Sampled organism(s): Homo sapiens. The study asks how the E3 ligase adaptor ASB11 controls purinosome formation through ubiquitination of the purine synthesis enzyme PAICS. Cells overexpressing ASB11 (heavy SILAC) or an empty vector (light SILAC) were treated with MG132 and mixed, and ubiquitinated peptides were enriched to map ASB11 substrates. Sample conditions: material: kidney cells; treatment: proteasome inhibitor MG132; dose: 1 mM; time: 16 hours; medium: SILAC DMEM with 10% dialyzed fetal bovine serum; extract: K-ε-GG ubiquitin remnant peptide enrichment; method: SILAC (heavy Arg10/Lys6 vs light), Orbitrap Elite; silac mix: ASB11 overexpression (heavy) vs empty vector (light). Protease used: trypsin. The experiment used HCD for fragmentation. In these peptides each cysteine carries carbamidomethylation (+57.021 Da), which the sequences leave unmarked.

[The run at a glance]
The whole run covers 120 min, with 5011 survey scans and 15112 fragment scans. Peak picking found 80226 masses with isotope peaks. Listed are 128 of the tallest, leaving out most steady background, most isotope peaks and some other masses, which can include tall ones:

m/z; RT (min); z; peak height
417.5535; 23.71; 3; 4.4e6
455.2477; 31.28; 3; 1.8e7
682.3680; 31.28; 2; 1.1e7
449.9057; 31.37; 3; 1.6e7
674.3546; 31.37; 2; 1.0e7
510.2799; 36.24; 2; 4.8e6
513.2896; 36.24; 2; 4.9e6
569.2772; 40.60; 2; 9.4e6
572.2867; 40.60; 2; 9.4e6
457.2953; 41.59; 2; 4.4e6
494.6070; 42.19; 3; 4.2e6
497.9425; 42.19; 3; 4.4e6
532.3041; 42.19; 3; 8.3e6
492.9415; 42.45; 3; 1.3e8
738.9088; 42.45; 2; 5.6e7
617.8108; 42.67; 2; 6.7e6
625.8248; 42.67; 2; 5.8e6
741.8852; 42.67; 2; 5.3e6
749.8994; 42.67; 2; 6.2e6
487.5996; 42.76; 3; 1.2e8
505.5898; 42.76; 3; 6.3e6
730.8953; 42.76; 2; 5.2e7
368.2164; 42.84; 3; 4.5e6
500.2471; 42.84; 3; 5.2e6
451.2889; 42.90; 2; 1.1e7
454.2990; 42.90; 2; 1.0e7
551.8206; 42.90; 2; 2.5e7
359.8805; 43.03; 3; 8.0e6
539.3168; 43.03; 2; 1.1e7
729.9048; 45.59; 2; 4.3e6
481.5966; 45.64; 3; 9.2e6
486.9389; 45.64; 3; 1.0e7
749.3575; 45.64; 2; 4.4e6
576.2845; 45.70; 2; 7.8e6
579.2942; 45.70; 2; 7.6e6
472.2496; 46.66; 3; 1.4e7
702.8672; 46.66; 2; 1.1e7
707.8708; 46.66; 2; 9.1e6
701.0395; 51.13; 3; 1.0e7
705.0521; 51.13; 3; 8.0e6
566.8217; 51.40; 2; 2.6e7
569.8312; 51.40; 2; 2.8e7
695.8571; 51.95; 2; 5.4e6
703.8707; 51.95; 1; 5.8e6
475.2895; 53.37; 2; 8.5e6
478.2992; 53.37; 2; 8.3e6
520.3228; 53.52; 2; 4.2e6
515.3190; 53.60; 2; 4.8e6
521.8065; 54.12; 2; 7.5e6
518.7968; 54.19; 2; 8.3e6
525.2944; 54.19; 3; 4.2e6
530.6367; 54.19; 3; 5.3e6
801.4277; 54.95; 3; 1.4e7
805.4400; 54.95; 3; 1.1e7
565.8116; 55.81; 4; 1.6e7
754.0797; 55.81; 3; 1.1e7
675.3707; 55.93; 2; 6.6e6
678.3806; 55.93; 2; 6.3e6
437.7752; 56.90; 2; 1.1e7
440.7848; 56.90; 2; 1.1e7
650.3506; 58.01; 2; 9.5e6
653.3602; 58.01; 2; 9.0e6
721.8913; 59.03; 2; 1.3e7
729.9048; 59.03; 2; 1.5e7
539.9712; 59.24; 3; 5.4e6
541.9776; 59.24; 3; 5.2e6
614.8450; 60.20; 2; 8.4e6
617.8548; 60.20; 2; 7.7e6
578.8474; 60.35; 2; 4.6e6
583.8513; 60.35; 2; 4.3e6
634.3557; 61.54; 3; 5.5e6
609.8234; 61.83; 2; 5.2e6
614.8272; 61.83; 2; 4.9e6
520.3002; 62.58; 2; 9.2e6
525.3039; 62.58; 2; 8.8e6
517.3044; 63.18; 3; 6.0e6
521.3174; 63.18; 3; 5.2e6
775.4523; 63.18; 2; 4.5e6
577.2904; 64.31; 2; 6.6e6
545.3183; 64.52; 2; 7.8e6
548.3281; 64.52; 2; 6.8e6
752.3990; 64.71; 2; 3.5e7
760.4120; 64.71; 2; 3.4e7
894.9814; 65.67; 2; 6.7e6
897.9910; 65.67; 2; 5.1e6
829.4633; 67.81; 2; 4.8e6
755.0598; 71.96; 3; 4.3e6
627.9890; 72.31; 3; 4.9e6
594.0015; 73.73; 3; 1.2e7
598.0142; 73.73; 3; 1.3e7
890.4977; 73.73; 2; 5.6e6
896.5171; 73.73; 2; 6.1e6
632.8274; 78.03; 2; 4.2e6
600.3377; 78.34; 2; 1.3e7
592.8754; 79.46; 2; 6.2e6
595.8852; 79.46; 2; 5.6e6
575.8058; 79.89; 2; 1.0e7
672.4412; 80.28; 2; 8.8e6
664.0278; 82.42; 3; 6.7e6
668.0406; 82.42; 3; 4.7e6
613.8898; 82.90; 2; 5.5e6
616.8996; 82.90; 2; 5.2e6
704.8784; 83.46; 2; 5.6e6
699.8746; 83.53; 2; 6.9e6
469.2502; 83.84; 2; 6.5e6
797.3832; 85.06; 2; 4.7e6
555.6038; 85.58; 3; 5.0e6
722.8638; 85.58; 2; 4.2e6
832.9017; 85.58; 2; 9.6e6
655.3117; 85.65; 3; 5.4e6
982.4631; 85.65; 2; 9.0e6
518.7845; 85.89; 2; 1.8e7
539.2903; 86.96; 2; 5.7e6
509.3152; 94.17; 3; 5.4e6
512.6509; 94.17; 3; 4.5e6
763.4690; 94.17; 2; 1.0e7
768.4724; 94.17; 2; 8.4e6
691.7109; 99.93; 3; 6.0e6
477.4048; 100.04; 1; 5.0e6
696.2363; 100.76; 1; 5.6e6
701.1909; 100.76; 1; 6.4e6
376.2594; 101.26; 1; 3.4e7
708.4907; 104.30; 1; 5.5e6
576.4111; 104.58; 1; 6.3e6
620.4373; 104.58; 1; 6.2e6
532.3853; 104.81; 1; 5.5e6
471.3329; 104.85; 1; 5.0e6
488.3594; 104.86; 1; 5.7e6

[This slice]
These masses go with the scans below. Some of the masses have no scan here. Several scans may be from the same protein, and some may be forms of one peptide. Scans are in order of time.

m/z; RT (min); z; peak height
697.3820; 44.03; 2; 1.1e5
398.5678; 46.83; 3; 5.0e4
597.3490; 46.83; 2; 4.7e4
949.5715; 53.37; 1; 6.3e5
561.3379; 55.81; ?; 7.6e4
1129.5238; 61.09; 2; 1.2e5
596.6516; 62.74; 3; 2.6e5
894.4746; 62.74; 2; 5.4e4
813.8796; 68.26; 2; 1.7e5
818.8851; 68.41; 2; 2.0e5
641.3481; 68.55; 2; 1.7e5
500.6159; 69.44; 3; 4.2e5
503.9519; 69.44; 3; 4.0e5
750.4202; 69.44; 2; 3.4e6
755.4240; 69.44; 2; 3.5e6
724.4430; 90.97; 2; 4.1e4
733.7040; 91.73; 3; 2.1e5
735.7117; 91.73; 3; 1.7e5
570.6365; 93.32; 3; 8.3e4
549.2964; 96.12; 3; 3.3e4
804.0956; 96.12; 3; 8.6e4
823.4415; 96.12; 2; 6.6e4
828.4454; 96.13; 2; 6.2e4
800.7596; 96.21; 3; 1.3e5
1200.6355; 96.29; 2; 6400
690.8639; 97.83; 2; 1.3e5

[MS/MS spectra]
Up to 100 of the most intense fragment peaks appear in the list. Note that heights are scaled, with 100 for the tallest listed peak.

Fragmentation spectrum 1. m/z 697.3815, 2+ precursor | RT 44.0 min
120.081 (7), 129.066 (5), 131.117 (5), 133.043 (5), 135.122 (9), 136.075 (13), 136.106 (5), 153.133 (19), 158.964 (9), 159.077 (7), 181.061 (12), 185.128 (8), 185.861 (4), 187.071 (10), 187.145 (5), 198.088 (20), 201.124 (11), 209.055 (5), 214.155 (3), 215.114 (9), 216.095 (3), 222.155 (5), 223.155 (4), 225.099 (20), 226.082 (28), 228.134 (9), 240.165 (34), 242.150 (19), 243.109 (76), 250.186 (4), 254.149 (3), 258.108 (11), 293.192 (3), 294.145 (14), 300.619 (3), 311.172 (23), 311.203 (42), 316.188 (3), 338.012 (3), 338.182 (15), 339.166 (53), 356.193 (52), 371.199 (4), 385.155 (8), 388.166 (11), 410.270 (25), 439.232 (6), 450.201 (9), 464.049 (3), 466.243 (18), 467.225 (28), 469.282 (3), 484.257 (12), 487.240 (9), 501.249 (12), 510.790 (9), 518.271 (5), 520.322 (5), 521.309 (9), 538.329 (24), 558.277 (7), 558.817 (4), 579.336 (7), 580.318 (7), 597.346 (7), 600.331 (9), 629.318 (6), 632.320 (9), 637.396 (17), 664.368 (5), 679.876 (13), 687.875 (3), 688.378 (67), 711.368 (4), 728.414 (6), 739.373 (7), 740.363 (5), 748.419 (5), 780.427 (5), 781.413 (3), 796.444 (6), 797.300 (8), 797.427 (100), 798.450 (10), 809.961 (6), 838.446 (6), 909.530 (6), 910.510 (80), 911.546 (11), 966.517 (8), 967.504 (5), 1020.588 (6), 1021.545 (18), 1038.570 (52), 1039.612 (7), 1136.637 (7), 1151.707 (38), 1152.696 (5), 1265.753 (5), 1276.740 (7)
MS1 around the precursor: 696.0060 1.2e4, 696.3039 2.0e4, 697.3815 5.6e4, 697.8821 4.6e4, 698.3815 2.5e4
Proposed peptide: QNLQICVQVASK[Label:13C(6)]
Estimated confidence: 75%
Alternative assignments: QNLQLCVQVASK[Label:13C(6)], 25%
Mass alone cannot separate the I and L versions.
Source protein: Clathrin heavy chain 1 (CLTC, Q00610) (or a close relative)
Fragment annotation, taking the likeliest candidate:
mz,ion
133.043,immonium C(cam)
135.122,y1-H2O
136.106,y1-NH3
153.133,y1
159.077,int(AS)
214.155,int(LQ-CO)
215.114,a2
222.155,y2-H2O
225.099,b2-H2O
226.082,b2-NH3
228.134,int(NL)
240.165,y2
242.150,int(LQ)
243.109,b2
293.192,y3-H2O
311.203,y3
338.182,b3-H2O
339.166,b3-NH3
356.193,b3
388.166,int(CVQ)
410.270,y4
466.243,b4-H2O
467.225,b4-NH3
469.282,int(NLQI)
487.240,int(CVQV)
501.249,int(QICV)
520.322,y5-H2O
538.329,y5
637.396,y6
688.378,p-H2O++
797.427,y7
910.510,y8
1021.545,y9-NH3
1038.570,y9

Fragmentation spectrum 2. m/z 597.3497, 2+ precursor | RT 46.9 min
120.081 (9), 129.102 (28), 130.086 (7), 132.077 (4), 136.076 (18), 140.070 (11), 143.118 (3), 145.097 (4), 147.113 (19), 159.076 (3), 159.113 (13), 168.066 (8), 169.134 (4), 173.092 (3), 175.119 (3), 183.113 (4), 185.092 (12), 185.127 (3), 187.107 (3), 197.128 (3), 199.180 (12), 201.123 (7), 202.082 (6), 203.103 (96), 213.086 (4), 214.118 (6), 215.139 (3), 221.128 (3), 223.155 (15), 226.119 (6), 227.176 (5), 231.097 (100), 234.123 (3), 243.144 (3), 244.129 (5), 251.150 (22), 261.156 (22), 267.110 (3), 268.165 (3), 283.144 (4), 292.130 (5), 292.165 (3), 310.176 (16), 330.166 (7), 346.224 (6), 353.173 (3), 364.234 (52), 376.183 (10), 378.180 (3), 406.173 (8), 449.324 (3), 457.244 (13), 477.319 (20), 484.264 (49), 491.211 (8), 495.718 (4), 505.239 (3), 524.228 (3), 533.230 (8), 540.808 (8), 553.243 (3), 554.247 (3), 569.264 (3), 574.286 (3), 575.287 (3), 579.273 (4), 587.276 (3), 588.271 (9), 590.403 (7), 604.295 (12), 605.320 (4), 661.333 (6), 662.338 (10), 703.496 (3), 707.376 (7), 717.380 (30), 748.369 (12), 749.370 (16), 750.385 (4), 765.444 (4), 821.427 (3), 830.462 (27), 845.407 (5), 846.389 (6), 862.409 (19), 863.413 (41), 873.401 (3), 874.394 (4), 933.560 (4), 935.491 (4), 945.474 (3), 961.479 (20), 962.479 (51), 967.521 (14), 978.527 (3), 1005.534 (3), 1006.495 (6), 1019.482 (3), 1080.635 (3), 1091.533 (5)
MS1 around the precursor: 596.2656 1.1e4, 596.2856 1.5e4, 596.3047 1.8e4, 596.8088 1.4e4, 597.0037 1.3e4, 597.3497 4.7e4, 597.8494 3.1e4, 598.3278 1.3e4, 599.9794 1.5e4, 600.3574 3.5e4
Proposed peptide: LLHIIIDDNK
Estimated confidence: 99%
Source protein: Condensin complex subunit 3 (NCAPG, Q9BPX3)
Fragment annotation:
mz,ion
129.102,y1-H2O
130.086,y1-NH3
147.113,y1
199.180,a2
227.176,b2
243.144,y2-H2O
244.129,y2-NH3
261.156,y2
346.224,b3-H2O
364.234,b3
376.183,y3
449.324,a4
477.319,b4
484.264,y8++
491.211,y4
540.808,y9++
590.403,b5
604.295,y5
717.380,y6
830.462,y7
967.521,y8

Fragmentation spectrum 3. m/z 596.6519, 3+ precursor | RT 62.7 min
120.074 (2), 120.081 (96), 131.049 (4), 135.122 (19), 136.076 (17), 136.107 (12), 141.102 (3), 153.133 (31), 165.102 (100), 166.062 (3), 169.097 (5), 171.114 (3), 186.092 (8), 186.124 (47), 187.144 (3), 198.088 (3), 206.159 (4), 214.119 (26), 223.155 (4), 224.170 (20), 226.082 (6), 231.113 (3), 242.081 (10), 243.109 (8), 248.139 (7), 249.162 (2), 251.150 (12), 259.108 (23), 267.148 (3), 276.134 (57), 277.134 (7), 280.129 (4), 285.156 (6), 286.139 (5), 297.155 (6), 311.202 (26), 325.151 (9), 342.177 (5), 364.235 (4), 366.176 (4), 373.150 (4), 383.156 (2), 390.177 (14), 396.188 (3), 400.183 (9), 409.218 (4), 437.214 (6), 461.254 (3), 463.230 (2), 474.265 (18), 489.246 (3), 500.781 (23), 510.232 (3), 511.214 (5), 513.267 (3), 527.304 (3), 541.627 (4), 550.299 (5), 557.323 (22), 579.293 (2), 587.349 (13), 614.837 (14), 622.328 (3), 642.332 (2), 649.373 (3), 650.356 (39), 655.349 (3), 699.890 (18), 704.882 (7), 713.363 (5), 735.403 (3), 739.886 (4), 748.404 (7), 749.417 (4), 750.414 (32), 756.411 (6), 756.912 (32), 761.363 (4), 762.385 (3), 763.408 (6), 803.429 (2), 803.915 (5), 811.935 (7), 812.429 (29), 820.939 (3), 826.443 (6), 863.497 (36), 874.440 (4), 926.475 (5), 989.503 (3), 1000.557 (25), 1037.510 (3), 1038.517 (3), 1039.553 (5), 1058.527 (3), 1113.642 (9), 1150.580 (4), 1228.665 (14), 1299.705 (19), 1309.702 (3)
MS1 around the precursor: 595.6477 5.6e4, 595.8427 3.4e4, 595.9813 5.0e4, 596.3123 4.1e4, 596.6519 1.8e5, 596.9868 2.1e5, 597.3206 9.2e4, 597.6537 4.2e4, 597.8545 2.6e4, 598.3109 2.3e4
Proposed peptide: FQNVADLHLYLYSAK[Label:13C(6)]
Estimated confidence: 99%
Source protein: Glycine--tRNA ligase (GARS1, P41250)
Fragment annotation:
mz,ion
120.081,immonium F
135.122,y1-H2O
136.076,immonium Y
136.107,y1-NH3
153.133,y1
171.114,int(VA)
186.124,int(NV-CO)
206.159,y2-H2O
214.119,int(NV)
223.155,int(LH-CO)
224.170,y2
243.109,int(QN)
248.139,a2
251.150,int(LH)
259.108,b2-NH3
276.134,b2
277.134,b2 iso1
285.156,int(NVA)
286.139,int(VAD)
311.202,y3
342.177,int(QNV)
364.235,int(LHL)
366.176,int(DLH)
373.150,b3-NH3
390.177,b3
400.183,int(NVAD)
437.214,int(ADLH)
461.254,a4
463.230,b8++
474.265,y4
489.246,b4
500.781,y8++
527.304,int(LHLY)
557.323,y9++
587.349,y5
614.837,y10++
650.356,y11++
699.890,y12++
748.404,y13-NH3++
750.414,y6
756.912,y13++
811.935,y14-H2O++
812.429,y14-NH3++
820.939,y14++
863.497,y7
1000.557,y8
1113.642,y9
1228.665,y10
1299.705,y11

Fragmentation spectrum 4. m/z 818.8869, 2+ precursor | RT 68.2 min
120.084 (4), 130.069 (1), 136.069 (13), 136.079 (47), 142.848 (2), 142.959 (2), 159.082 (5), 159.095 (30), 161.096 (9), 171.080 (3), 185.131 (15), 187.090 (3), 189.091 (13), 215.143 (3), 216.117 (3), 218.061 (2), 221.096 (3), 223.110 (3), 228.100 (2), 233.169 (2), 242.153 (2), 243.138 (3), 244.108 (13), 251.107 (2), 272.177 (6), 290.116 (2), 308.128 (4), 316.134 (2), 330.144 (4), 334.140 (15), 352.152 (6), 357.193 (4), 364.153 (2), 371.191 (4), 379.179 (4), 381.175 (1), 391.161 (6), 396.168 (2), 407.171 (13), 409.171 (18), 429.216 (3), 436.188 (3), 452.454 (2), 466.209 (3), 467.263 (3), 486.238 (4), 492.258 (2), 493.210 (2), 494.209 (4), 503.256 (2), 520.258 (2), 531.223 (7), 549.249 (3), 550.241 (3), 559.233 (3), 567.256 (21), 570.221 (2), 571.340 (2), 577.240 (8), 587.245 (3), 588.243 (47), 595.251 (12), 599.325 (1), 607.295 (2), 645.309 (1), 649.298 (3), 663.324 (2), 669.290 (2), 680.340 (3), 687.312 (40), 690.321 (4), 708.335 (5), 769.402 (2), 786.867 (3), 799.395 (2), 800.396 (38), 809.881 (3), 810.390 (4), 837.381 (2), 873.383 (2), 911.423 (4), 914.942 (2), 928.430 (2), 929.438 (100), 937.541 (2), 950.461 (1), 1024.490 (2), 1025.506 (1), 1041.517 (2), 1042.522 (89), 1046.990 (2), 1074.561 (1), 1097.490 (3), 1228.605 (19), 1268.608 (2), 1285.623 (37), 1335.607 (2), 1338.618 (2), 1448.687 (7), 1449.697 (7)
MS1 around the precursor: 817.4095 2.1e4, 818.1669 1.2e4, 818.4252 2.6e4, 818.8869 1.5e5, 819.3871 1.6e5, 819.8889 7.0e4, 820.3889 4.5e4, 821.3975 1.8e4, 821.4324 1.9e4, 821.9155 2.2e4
Proposed peptide: TSYGWIEIVGCADR[Label:13C(6)15N(4)]
Estimated confidence: 99%
Source protein: Glycine--tRNA ligase (GARS1, P41250)
Fragment annotation:
mz,ion
215.143,int(IE-CO)
216.117,int(GW-CO)
218.061,int(GC)
221.096,int(YG)
223.110,int(SY-CO)
243.138,int(IE)
244.108,int(GW)
251.107,int(SY)
290.116,int(SYG-H2O)
308.128,int(SYG)
334.140,b3-H2O
352.152,b3
357.193,int(GWI)
371.191,y3
381.175,a4
391.161,b4-H2O
407.171,int(YGW)
409.171,b4
429.216,int(WIE)
486.238,int(GWIE)
494.209,int(SYGW)
520.258,int(YGWI)
531.223,y4
567.256,a5
577.240,b5-H2O
588.243,y5
595.251,b5
680.340,a6
687.312,y6
690.321,b6-H2O
708.335,b6
800.396,y7
809.881,p-H2O++
810.390,p-H2O++ iso1
837.381,b7
911.423,y8-H2O
929.438,y8
950.461,b8
1042.522,y9
1228.605,y10
1268.608,y11-NH3
1285.623,y11
1448.687,y12
1449.697,y12 iso1

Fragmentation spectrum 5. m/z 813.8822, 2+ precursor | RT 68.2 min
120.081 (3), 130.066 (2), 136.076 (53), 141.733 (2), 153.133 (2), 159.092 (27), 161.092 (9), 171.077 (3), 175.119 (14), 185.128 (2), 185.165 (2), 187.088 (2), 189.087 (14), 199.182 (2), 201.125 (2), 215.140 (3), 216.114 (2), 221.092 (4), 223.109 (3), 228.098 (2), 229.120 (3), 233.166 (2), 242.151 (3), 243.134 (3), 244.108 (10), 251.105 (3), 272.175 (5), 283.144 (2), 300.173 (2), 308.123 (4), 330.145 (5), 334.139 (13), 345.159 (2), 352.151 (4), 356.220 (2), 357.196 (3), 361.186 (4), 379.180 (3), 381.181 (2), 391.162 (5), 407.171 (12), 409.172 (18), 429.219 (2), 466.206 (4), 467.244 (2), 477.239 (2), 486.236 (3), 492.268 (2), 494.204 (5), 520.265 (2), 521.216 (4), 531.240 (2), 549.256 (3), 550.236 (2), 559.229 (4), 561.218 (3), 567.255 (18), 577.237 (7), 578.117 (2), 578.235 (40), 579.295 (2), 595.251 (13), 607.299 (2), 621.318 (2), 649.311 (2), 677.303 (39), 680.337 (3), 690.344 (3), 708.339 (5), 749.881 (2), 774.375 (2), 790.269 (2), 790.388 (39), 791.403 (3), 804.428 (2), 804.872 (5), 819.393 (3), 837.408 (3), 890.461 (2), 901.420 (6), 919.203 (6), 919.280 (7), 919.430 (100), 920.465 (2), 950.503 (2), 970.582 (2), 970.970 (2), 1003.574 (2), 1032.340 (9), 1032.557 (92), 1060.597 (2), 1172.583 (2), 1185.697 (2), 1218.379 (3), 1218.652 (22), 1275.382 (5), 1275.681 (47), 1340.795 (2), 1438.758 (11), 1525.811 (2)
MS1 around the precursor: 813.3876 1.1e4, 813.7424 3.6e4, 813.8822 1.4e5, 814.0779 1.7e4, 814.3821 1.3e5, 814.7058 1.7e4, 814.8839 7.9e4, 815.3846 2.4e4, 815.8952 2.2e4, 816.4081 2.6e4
Against scan 4, this peptide measures about 10.01 Da lighter. Shared peaks include that scan's b3, b4, b5 and b6. Shifted by that mass: that scan's y3 to 361.186, y4 to 521.216, y5 to 578.235, y6 to 677.303, y7 to 790.388.
Proposed peptide: TSYGWIEIVGCADR
Estimated confidence: 99%
Source protein: Glycine--tRNA ligase (GARS1, P41250)
Fragment annotation:
mz,ion
136.076,immonium Y
159.092,immonium W
161.092,a2
171.077,b2-H2O
175.119,y1
189.087,b2
215.140,int(IE-CO)
216.114,int(GW-CO)
221.092,int(YG)
223.109,int(SY-CO)
243.134,int(IE)
244.108,int(GW)
251.105,int(SY)
272.175,int(WI-CO)
300.173,int(WI)
308.123,int(SYG)
334.139,b3-H2O
352.151,b3
356.220,int(IEI)
357.196,int(GWI)
361.186,y3
381.181,a4
391.162,b4-H2O
407.171,int(YGW)
409.172,b4
429.219,int(WIE)
486.236,int(GWIE)
494.204,int(SYGW)
521.216,y4
567.255,a5
577.237,b5-H2O
578.235,y5
595.251,b5
677.303,y6
680.337,a6
708.339,b6
790.388,y7
791.403,y7 iso1
804.872,p-H2O++
901.420,y8-H2O
919.430,y8

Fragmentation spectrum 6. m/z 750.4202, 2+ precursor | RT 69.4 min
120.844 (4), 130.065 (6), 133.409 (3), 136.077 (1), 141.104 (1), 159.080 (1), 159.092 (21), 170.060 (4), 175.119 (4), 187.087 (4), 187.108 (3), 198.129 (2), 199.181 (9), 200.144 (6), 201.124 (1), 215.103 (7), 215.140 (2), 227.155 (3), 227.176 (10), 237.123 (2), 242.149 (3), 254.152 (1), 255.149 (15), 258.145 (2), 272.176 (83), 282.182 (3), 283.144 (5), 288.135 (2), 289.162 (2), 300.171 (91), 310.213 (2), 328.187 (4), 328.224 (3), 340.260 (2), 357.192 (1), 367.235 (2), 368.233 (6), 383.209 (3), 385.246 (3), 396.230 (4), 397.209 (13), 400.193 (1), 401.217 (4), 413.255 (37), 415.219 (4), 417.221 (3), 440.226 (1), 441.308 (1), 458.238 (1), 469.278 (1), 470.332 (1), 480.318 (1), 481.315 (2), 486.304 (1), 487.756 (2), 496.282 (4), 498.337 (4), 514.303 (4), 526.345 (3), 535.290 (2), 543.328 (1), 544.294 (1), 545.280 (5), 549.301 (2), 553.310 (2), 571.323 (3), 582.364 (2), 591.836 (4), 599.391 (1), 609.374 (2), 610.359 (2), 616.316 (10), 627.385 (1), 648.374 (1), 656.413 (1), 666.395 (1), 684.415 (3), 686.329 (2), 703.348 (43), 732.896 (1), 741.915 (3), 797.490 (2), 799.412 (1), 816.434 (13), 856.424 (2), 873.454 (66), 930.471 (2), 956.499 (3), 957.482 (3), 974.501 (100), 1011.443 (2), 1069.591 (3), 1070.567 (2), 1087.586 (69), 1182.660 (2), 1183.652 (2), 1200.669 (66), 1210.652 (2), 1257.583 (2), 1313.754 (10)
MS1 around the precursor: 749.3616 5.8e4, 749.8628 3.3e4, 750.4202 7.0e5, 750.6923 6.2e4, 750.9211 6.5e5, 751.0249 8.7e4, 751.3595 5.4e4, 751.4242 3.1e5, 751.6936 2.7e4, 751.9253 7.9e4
Proposed peptide: WLLLTGISAQQNR
Estimated confidence: 99%
Source protein: Clathrin heavy chain 1 (CLTC, Q00610)
Fragment annotation:
mz,ion
159.080,int(TG)
159.092,immonium W
175.119,y1
199.181,int(LL-CO)
201.124,int(IS)
215.140,int(LT)
227.176,int(LL)
258.145,int(GIS)
272.176,a2
289.162,y2
300.171,b2
310.213,int(LLT-H2O)
328.224,int(LLT)
340.260,int(LLL)
385.246,int(LLTG)
400.193,y3-NH3
413.255,b3
417.221,y3
441.308,int(LLLT)
487.756,y9++
535.290,y10-H2O++
544.294,y10++
545.280,y4
591.836,y11-H2O++
599.391,a5
609.374,b5-H2O
616.316,y5
627.385,b5
648.374,y12-H2O++
656.413,a6
666.395,b6-H2O
684.415,b6
703.348,y6
797.490,b7
799.412,y7-NH3
816.434,y7
856.424,y8-NH3
873.454,y8
956.499,y9-H2O
957.482,y9-NH3
974.501,y9
1070.567,y10-NH3
1087.586,y10
1182.660,y11-H2O
1183.652,y11-NH3
1200.669,y11
1313.754,y12

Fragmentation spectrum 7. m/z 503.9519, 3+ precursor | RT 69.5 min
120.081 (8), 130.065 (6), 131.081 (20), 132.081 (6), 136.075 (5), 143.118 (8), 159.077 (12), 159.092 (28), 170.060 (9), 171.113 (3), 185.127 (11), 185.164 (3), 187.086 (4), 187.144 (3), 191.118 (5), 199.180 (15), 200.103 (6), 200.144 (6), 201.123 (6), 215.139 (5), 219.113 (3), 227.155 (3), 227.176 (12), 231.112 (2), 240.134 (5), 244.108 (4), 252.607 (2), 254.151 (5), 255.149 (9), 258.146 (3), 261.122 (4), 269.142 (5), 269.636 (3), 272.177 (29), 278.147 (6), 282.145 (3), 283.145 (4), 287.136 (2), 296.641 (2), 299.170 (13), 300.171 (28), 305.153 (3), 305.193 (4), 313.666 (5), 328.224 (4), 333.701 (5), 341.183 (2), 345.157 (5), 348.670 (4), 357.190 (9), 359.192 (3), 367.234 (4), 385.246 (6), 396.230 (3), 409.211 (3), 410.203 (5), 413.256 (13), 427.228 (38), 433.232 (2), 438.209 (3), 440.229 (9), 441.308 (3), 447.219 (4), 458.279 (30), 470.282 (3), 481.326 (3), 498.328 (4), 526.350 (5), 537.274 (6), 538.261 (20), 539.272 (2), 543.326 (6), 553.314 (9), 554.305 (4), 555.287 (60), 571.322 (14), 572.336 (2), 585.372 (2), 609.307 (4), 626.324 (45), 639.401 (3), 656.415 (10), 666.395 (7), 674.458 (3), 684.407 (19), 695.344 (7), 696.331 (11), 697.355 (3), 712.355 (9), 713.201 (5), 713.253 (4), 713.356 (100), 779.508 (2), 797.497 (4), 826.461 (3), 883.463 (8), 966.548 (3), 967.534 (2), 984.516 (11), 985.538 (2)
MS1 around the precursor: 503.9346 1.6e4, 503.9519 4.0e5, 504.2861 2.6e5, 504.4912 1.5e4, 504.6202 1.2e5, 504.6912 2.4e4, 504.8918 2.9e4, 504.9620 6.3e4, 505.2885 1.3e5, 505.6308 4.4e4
Against scan 6, the neutral mass is about 10.01 Da heavier. Shared peaks include scan 6's b2, b3, b6 and b7. Shifted by that mass: scan 6's y1 to 185.127, y2 to 299.170, y3 to 427.228, y4 to 555.287, y5 to 626.324.
Proposed peptide: WLLLTGISAQQNR[Label:13C(6)15N(4)]
Estimated confidence: 99%
Source protein: Clathrin heavy chain 1 (CLTC, Q00610)
Fragment annotation:
mz,ion
131.081,int(TG-CO)
143.118,int(GI-CO)
159.077,int(TG)
159.092,immonium W
171.113,int(GI)
185.127,y1
187.144,int(LT-CO)
199.180,int(LL-CO)
200.103,int(AQ)
201.123,int(IS)
215.139,int(LT)
227.176,int(LL)
240.134,int(GIS-H2O)
258.146,int(GIS)
269.636,y4-NH3++
272.177,a2
278.147,y4++
282.145,y2-NH3
287.136,int(SAQ)
299.170,y2
300.171,b2
305.153,y5-NH3++
313.666,y5++
328.224,int(LLT)
348.670,y6-NH3++
359.192,int(TGIS)
385.246,int(LLTG)
410.203,y3-NH3
413.256,b3
427.228,y3
433.232,y8-H2O++
441.308,int(LLLT)
537.274,y4-H2O
538.261,y4-NH3
539.272,y4-NH3 iso1
555.287,y4
626.324,y5
656.415,a6
666.395,b6-H2O
684.407,b6
695.344,y6-H2O
696.331,y6-NH3
713.356,y6
797.497,b7
883.463,y8
984.516,y9

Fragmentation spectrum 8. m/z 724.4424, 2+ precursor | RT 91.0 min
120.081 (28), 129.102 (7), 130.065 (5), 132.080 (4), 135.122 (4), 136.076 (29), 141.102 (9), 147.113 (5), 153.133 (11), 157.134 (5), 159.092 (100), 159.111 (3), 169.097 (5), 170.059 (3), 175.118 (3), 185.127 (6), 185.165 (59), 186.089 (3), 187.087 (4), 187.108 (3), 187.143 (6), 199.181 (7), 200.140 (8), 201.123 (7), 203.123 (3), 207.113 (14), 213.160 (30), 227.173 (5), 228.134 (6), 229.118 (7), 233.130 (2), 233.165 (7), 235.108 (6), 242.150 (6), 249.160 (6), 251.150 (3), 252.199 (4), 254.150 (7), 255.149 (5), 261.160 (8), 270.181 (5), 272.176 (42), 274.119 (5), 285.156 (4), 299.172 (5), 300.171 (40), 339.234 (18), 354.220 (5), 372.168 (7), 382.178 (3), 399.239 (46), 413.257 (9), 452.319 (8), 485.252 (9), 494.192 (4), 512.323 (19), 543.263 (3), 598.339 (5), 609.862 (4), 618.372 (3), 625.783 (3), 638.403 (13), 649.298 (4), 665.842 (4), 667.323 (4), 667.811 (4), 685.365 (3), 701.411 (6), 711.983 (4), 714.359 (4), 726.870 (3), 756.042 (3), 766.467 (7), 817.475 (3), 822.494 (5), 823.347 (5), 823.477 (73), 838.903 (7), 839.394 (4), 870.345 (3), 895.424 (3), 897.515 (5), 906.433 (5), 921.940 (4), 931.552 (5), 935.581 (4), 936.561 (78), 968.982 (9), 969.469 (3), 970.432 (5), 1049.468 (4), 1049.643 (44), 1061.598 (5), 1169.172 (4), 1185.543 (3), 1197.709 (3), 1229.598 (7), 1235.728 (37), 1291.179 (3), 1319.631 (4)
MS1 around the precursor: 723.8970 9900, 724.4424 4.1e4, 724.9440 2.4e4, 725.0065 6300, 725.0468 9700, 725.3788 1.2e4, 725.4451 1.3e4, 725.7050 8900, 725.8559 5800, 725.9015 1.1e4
Proposed peptide: VIWLIGQWISVK[Label:13C(6)]
Estimated confidence: 99%
Source protein: Importin-11 (IPO11, Q9UI26)
Fragment annotation:
mz,ion
135.122,y1-H2O
153.133,y1
159.092,immonium W
159.111,int(SV-CO)
169.097,int(SV-H2O)
185.165,a2
186.089,int(GQ)
187.108,int(SV)
199.181,int(LI-CO)
201.123,int(IS)
213.160,b2
227.173,int(LI)
252.199,y2
272.176,int(IW-CO)
299.172,int(IGQ)
300.171,int(IW)
339.234,y3
372.168,int(GQW)
399.239,b3
413.257,int(IWL)
452.319,y4
485.252,int(IGQW)
512.323,b4
618.372,y10++
638.403,y5
823.477,y7
936.561,y8
1049.643,y9
1235.728,y10

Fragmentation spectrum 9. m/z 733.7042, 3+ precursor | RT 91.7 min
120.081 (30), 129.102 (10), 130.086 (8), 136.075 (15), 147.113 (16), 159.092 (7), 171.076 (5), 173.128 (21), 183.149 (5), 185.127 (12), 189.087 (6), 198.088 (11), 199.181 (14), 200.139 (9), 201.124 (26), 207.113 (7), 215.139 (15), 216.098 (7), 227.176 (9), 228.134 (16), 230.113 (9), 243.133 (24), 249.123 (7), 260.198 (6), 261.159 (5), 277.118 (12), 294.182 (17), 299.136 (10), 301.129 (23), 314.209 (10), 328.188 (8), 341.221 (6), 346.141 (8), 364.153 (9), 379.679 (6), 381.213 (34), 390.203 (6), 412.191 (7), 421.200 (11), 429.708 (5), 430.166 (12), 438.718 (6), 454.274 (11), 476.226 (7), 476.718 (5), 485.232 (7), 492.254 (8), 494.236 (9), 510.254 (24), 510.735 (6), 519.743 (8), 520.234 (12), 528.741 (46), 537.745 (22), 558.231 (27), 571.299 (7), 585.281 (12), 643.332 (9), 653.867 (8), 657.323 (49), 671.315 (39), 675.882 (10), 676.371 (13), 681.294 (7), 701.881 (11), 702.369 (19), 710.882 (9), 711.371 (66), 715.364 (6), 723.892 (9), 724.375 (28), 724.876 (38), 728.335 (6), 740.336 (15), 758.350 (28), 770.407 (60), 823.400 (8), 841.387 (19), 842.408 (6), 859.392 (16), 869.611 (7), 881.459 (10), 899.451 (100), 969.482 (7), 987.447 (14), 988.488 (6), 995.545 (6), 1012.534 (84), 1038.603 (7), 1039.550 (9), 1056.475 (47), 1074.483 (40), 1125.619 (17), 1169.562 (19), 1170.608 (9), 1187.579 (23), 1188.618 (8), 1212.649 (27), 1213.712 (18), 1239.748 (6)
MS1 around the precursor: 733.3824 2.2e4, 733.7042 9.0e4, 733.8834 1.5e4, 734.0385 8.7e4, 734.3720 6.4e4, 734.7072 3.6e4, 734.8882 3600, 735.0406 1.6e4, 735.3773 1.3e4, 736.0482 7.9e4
Proposed peptide: YHEQLSTQSLIELFESFK
Estimated confidence: 99%
Source protein: Clathrin heavy chain 1 (CLTC, Q00610)
Fragment annotation:
mz,ion
120.081,immonium F
129.102,y1-H2O
130.086,y1-NH3
136.075,immonium Y
147.113,y1
171.076,int(ST-H2O)
173.128,int(LS-CO)
189.087,int(ST)
198.088,int(QS-H2O)
199.181,int(LI-CO)
201.124,int(LS)
215.139,int(IE-CO)
216.098,int(QS)
227.176,int(LI)
230.113,int(TQ)
243.133,int(IE)
249.123,int(FE-CO)
261.159,int(LF)
277.118,int(FE)
294.182,y2
301.129,b2
314.209,int(SLI)
346.141,int(FES-H2O)
364.153,int(FES)
379.679,b6++
381.213,y3
390.203,int(ELF)
421.200,b7-H2O++
494.236,b8++
510.254,y4
528.741,b9-H2O++
537.745,b9++
558.231,b4
585.281,b10-H2O++
657.323,y5
671.315,b5
740.336,b6-H2O
758.350,b6
770.407,y6
841.387,b7-H2O
859.392,b7
899.451,y7
987.447,b8
1012.534,y8
1056.475,b9-H2O
1074.483,b9
1125.619,y9
1169.562,b10-H2O
1187.579,b10
1212.649,y10

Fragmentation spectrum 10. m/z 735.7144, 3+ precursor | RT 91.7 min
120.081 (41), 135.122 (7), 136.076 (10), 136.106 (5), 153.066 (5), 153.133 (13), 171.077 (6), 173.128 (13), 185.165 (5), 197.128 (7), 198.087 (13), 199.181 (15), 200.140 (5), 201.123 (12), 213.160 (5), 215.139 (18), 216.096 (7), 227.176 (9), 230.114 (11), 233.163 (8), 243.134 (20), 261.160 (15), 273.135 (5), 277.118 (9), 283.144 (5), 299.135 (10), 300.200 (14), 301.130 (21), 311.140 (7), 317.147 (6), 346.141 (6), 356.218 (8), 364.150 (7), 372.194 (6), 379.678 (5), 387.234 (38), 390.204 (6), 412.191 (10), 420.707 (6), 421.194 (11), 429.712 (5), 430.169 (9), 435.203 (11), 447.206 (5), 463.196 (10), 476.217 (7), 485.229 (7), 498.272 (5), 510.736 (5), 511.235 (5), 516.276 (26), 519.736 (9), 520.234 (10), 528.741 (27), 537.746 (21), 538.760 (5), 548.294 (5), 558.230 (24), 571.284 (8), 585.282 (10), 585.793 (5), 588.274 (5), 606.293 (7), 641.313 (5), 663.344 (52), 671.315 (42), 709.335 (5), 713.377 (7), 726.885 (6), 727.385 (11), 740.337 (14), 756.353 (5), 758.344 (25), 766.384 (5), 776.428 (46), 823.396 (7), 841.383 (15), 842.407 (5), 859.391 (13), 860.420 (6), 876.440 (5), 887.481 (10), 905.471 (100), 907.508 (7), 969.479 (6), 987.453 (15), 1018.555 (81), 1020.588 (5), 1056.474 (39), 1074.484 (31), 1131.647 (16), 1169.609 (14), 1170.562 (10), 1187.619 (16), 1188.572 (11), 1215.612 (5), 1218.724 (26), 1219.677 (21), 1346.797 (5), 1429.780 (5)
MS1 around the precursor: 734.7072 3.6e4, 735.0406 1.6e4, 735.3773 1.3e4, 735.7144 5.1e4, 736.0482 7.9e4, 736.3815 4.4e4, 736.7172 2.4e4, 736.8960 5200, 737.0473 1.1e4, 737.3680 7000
Relative to scan 9, this peptide measures about 6.03 Da heavier. Shared peaks include that scan's b4, b5, b6, b6++, b7, b8, b9 and b9++. Moved by the same mass: that scan's y3 to 387.234, y4 to 516.276, y5 to 663.344, y6 to 776.428, y7 to 905.471.
Proposed peptide: YHEQLSTQSLIELFESFK[Label:13C(6)]
Estimated confidence: 90%
Source protein: Clathrin heavy chain 1 (CLTC, Q00610)
Fragment annotation:
mz,ion
120.081,immonium F
135.122,y1-H2O
136.076,immonium Y
136.106,y1-NH3
153.133,y1
173.128,int(LS-CO)
198.087,int(QS-H2O)
199.181,int(LI-CO)
201.123,int(LS)
215.139,int(IE-CO)
216.096,int(QS)
227.176,int(LI)
230.114,int(TQ)
233.163,int(LF-CO)
243.134,int(IE)
261.160,int(LF)
273.135,a2
277.118,int(FE)
299.135,int(STQ-H2O)
300.200,y2
301.130,b2
317.147,int(STQ)
346.141,int(FES-H2O)
356.218,int(LIE)
364.150,int(FES)
372.194,int(ELF-H2O)
379.678,b6++
387.234,y3
390.204,int(ELF)
421.194,b7-H2O++
430.169,b3
485.229,b8-H2O++
498.272,y4-H2O
516.276,y4
528.741,b9-H2O++
537.746,b9++
558.230,b4
585.282,b10-H2O++
585.793,b10-H2O++ iso1
663.344,y5
671.315,b5
740.337,b6-H2O
758.344,b6
776.428,y6
841.383,b7-H2O
859.391,b7
905.471,y7
987.453,b8
1018.555,y8
1056.474,b9-H2O
1074.484,b9
1131.647,y9

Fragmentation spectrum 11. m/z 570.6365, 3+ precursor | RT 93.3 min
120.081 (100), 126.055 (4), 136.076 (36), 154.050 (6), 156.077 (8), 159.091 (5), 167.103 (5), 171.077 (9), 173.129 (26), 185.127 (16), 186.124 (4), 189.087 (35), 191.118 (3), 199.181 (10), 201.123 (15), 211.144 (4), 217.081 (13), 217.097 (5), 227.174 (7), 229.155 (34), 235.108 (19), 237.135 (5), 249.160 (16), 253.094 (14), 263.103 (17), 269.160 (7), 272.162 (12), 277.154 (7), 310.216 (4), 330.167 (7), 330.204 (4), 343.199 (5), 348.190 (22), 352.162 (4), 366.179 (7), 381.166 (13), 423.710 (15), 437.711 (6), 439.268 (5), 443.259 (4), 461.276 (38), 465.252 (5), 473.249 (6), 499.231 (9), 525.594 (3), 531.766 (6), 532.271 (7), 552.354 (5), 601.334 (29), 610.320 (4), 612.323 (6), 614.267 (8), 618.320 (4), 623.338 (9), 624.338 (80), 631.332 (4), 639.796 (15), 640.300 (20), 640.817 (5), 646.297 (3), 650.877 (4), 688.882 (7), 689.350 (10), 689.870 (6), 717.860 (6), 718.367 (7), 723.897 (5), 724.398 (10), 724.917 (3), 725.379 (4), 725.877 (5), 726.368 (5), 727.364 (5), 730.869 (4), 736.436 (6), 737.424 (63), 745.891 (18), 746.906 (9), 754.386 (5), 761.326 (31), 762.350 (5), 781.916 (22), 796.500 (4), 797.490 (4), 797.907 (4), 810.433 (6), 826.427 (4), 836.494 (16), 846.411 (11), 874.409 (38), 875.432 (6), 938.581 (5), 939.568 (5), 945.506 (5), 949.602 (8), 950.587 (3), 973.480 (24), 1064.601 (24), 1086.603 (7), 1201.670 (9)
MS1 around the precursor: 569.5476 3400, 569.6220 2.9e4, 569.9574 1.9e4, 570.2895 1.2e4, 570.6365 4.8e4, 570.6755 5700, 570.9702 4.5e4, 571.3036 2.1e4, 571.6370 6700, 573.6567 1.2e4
Proposed peptide: FDFVHDLVLYLYR[Label:13C(6)15N(4)]
Estimated confidence: 99%
Source protein: Clathrin heavy chain 1 (CLTC, Q00610)
Fragment annotation:
mz,ion
120.081,immonium F
136.076,immonium Y
185.127,y1
235.108,a2
237.135,int(VH)
249.160,int(LY-CO)
253.094,int(HD)
263.103,b2
277.154,int(LY)
348.190,y2
352.162,int(VHD)
366.179,int(HDL)
381.166,b6++
437.711,b7++
443.259,y3-H2O
461.276,y3
465.252,int(VHDL)
499.231,int(DFVH)
601.334,y9++
624.338,y4
646.297,b5
724.398,y11++
737.424,y5
754.386,b12-H2O++
761.326,b6
781.916,y12++
836.494,y6
846.411,a7
874.409,b7
973.480,b8
1064.601,y8
1201.670,y9

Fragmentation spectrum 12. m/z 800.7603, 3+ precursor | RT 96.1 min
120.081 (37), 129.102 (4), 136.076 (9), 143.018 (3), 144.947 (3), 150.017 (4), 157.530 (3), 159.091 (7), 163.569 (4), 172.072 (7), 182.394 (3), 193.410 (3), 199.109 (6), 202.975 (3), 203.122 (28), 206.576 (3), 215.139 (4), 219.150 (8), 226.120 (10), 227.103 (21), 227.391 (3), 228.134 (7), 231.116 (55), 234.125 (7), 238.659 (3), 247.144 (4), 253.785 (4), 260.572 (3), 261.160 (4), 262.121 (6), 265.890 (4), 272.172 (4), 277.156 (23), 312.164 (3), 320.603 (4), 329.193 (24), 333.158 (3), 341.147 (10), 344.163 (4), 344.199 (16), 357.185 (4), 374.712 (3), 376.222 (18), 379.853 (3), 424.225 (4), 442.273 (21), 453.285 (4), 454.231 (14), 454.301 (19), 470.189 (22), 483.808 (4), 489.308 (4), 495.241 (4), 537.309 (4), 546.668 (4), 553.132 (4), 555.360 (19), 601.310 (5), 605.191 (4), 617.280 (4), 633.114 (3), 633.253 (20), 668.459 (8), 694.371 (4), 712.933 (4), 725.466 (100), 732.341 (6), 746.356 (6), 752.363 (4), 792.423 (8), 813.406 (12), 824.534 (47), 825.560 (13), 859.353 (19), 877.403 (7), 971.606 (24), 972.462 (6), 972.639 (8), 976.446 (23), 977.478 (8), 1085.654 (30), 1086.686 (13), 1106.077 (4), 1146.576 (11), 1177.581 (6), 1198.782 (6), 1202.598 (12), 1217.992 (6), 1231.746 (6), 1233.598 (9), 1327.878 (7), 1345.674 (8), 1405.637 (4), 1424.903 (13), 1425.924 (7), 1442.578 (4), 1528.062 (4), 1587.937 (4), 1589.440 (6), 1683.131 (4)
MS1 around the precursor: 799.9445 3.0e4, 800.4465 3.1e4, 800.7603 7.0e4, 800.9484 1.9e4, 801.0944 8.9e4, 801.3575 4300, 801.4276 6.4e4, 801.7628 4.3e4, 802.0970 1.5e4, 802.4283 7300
Proposed peptide: VMIPQDEYPEINFVGLLIGPR
Estimated confidence: 99%
Source protein: Splicing factor 1 (SF1, Q15637)
Fragment annotation:
mz,ion
120.081,immonium F
136.076,immonium Y
199.109,int(PE-CO)
203.122,a2
219.150,int(FV-CO)
226.120,int(PQ)
227.103,int(PE)
228.134,int(IN)
231.116,b2
234.125,int(NF-CO)
247.144,int(FV)
262.121,int(NF)
272.172,y2
312.164,y3-NH3
329.193,y3
341.147,int(PQD)
344.199,b3
442.273,y4
454.231,int(IPQD)
470.189,int(PQDE)
555.360,y5
633.253,int(PQDEY)
725.466,y7
824.534,y8
971.606,y9
976.446,b8
1085.654,y10

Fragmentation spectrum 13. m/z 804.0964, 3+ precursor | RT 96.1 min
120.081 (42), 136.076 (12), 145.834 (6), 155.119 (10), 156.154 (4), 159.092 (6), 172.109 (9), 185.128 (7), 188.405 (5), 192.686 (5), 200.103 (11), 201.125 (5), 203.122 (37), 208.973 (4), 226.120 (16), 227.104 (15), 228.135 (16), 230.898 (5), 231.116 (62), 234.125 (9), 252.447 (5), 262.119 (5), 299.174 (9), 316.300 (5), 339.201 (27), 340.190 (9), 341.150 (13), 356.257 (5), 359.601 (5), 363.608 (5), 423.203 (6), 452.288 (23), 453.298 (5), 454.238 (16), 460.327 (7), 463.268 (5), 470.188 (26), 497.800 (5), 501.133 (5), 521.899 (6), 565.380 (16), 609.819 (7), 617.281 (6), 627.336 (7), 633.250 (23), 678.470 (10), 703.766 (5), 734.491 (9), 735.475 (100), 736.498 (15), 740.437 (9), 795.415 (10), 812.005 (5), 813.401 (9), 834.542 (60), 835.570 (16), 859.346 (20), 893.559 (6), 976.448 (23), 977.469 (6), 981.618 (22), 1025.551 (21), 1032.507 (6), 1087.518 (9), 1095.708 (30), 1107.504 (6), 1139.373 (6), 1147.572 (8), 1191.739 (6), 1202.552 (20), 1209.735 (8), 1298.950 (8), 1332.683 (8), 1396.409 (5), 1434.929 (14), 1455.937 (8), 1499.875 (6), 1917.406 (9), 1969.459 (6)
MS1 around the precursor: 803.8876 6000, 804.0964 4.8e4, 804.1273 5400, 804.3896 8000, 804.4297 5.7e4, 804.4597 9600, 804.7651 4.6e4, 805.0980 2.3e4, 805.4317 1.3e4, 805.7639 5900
Compared with scan 12, this peptide measures about 10.01 Da heavier. The peaks in common include scan 12's b2 and b8. Shifted by that mass: scan 12's y3 to 339.201, y4 to 452.288, y5 to 565.380, y7 to 735.475, y8 to 834.542.
Proposed peptide: VMIPQDEYPEINFVGLLIGPR[Label:13C(6)15N(4)]
Estimated confidence: 99%
Source protein: Splicing factor 1 (SF1, Q15637)
Fragment annotation:
mz,ion
120.081,immonium F
136.076,immonium Y
185.128,y1
203.122,a2
226.120,int(PQ)
227.104,int(PE)
228.135,int(IN)
231.116,b2
234.125,int(NF-CO)
262.119,int(NF)
339.201,y3
340.190,int(PEI)
341.150,int(PQD)
452.288,y4
453.298,y4 iso1
454.238,int(IPQD)
470.188,int(PQDE)
565.380,y5
633.250,int(PQDEY)
678.470,y6
735.475,y7
813.401,b7
834.542,y8
976.448,b8
981.618,y9
1025.551,y18-NH3++
1147.572,y20-NH3++
1191.739,y11-NH3
1202.552,b10

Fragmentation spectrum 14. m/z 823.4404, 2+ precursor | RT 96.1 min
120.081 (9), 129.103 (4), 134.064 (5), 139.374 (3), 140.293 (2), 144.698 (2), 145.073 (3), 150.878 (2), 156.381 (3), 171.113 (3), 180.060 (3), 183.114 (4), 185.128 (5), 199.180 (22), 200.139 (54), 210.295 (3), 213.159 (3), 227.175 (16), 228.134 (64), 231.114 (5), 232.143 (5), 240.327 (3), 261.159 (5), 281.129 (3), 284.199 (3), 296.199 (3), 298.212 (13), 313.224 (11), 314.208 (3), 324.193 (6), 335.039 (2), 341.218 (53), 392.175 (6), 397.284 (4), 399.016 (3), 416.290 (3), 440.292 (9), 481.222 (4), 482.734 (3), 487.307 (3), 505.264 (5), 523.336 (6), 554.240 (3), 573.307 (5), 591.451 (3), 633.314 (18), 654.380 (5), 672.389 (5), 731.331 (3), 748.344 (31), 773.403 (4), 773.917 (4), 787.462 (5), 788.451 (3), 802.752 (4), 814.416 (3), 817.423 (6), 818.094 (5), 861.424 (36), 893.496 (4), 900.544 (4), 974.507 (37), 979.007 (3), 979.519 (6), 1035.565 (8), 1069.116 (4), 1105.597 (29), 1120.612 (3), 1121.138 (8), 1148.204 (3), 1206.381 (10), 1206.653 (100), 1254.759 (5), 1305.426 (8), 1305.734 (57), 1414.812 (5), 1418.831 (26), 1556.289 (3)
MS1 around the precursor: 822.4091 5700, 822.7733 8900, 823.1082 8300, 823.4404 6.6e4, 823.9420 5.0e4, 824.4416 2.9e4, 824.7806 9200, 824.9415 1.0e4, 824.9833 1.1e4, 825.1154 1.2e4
Proposed peptide: NLLVTMLIDQLCGR
Estimated confidence: 99%
Source protein: Acetyl-CoA carboxylase 1 (ACACA, Q13085)
Fragment annotation:
mz,ion
199.180,int(LL-CO)
200.139,a2
213.159,int(LV)
227.175,int(LL)
228.134,b2
232.143,y2
296.199,int(LVT-H2O)
313.224,a3
314.208,int(LVT)
324.193,b3-NH3
341.218,b3
392.175,y3
440.292,b4
505.264,y4
523.336,b5-H2O
633.314,y5
654.380,b6-H2O
672.389,b6
731.331,y6-NH3
748.344,y6
814.416,p-H2O++
861.424,y7
974.507,y8
1105.597,y9
1254.759,b11

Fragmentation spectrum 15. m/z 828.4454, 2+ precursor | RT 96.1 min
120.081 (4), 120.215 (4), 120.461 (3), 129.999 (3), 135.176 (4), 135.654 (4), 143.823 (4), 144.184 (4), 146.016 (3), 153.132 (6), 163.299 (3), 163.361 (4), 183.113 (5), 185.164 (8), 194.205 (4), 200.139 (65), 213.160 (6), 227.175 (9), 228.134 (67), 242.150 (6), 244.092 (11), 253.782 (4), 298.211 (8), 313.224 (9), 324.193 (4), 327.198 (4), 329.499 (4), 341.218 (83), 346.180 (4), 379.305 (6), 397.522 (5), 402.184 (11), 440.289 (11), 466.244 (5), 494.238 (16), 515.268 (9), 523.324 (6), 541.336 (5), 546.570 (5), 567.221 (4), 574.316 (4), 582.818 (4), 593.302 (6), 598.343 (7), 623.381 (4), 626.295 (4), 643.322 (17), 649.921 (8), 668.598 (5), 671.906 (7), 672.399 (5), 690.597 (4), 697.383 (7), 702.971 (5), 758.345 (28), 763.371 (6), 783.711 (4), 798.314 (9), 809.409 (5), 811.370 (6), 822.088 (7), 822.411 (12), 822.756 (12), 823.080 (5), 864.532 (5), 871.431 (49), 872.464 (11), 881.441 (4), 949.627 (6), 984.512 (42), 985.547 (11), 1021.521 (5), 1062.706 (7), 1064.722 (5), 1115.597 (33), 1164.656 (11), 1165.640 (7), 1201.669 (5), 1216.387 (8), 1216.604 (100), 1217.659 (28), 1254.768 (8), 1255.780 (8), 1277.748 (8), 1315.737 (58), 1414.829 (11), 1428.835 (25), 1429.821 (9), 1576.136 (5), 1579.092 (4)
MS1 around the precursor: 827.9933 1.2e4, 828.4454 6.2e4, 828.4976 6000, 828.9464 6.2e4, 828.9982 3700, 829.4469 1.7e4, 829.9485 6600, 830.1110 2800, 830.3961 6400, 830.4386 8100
Compared with scan 14, the neutral mass is about 10.01 Da heavier. The peaks in common include scan 14's b2, b3 and b4. Moved by the same mass: scan 14's y2 to 242.150, y3 to 402.184, y4 to 515.268, y5 to 643.322, y6 to 758.345.
Proposed peptide: NLLVTMLIDQLCGR[Label:13C(6)15N(4)]
Estimated confidence: 99%
Source protein: Acetyl-CoA carboxylase 1 (ACACA, Q13085)
Fragment annotation:
mz,ion
185.164,int(LV-CO)
200.139,a2
213.160,int(LV)
227.175,int(LL)
228.134,b2
242.150,y2
244.092,int(DQ)
313.224,a3
324.193,b3-NH3
341.218,b3
346.180,int(TML)
402.184,y3
440.289,b4
515.268,y4
523.324,b5-H2O
541.336,b5
626.295,y5-NH3
643.322,y5
758.345,y6
871.431,y7
984.512,y8
1216.604,y10

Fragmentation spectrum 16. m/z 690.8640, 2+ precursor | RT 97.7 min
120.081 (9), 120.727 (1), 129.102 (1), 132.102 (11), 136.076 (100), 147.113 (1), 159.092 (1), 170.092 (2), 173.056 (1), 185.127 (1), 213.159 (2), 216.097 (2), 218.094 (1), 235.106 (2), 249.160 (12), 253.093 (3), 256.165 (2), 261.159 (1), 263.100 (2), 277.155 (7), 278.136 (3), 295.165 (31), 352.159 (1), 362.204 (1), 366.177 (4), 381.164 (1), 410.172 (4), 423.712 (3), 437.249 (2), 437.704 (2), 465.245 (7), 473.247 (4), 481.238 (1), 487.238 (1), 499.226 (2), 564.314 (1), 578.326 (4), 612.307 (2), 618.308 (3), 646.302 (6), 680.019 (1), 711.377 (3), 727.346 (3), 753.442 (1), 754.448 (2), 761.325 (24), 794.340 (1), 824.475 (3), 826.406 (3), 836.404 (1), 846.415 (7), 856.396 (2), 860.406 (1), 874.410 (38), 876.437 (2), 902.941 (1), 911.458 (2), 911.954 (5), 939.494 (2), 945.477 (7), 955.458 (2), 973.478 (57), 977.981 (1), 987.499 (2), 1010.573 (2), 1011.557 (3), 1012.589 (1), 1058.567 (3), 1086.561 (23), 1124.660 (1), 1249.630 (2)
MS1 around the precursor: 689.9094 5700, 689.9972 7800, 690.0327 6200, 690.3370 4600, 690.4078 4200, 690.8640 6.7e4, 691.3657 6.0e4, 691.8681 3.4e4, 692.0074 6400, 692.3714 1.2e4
Against scan 11, the neutral mass is about 329.17 Da lighter. Shared peaks include scan 11's b2, b5, b6, b6++, b7, b7++ and b8. Moved by the same mass: scan 11's y3 to 132.102 (y1 here), y4 to 295.165 (y2 here).
Proposed peptide: FDFVHDLVLYL
Estimated confidence: 99%
Source protein: Clathrin heavy chain 1 (CLTC, Q00610)
Fragment annotation:
mz,ion
120.081,immonium F
132.102,y1
136.076,immonium Y
213.159,int(LV)
235.106,a2
253.093,int(HD)
263.100,b2
277.155,y2-H2O
295.165,y2
352.159,int(VHD)
366.177,int(HDL)
381.164,b6++
410.172,b3
437.704,b7++
465.245,int(VHDL)
487.238,b8++
499.226,int(DFVH)
618.308,a5
646.302,b5
761.325,b6
846.415,a7
856.396,b7-H2O
874.410,b7
945.477,a8
955.458,b8-H2O
973.478,b8
1058.567,a9
1086.561,b9
1249.630,b10

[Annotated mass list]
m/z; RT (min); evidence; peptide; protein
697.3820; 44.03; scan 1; QNLQICVQVASK[Label:13C(6)] (I or L uncertain); CLTC (or a close relative)
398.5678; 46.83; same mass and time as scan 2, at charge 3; LLHIIIDDNK; NCAPG
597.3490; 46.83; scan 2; LLHIIIDDNK; NCAPG
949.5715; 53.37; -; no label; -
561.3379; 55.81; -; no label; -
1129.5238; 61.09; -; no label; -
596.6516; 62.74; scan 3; FQNVADLHLYLYSAK[Label:13C(6)]; GARS1
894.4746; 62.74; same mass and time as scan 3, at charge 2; FQNVADLHLYLYSAK[Label:13C(6)]; GARS1
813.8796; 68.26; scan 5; TSYGWIEIVGCADR; GARS1
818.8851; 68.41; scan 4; TSYGWIEIVGCADR[Label:13C(6)15N(4)]; GARS1
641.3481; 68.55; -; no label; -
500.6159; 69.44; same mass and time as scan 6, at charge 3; WLLLTGISAQQNR; CLTC
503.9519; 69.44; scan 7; WLLLTGISAQQNR[Label:13C(6)15N(4)]; CLTC
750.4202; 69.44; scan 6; WLLLTGISAQQNR; CLTC
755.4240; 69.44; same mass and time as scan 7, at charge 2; WLLLTGISAQQNR[Label:13C(6)15N(4)]; CLTC
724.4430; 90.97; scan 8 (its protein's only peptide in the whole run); VIWLIGQWISVK[Label:13C(6)]; IPO11 (rests on one peptide)
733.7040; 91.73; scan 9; YHEQLSTQSLIELFESFK; CLTC
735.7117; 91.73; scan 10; YHEQLSTQSLIELFESFK[Label:13C(6)]; CLTC
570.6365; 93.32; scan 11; FDFVHDLVLYLYR[Label:13C(6)15N(4)]; CLTC
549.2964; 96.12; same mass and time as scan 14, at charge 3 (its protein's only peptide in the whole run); NLLVTMLIDQLCGR; ACACA (rests on one peptide)
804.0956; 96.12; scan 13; VMIPQDEYPEINFVGLLIGPR[Label:13C(6)15N(4)]; SF1
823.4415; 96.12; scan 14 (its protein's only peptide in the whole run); NLLVTMLIDQLCGR; ACACA (rests on one peptide)
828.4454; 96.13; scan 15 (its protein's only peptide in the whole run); NLLVTMLIDQLCGR[Label:13C(6)15N(4)]; ACACA (rests on one peptide)
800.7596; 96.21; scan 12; VMIPQDEYPEINFVGLLIGPR; SF1
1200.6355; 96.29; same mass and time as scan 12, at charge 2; VMIPQDEYPEINFVGLLIGPR; SF1
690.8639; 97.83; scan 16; FDFVHDLVLYL; CLTC

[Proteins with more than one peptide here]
- Scans 1, 6, 7, 9, 10, 11 and 16: 5 peptides of Clathrin heavy chain 1 (CLTC, Q00610). These scans cover residues 164-176, 677-706 and 781-793 of its 1675 residues. 1 of the peptides could also come from a close relative.
- Scans 3, 4 and 5: 2 peptides of Glycine--tRNA ligase (GARS1, P41250). These scans cover residues 365-379 and 451-464 of its 739 residues.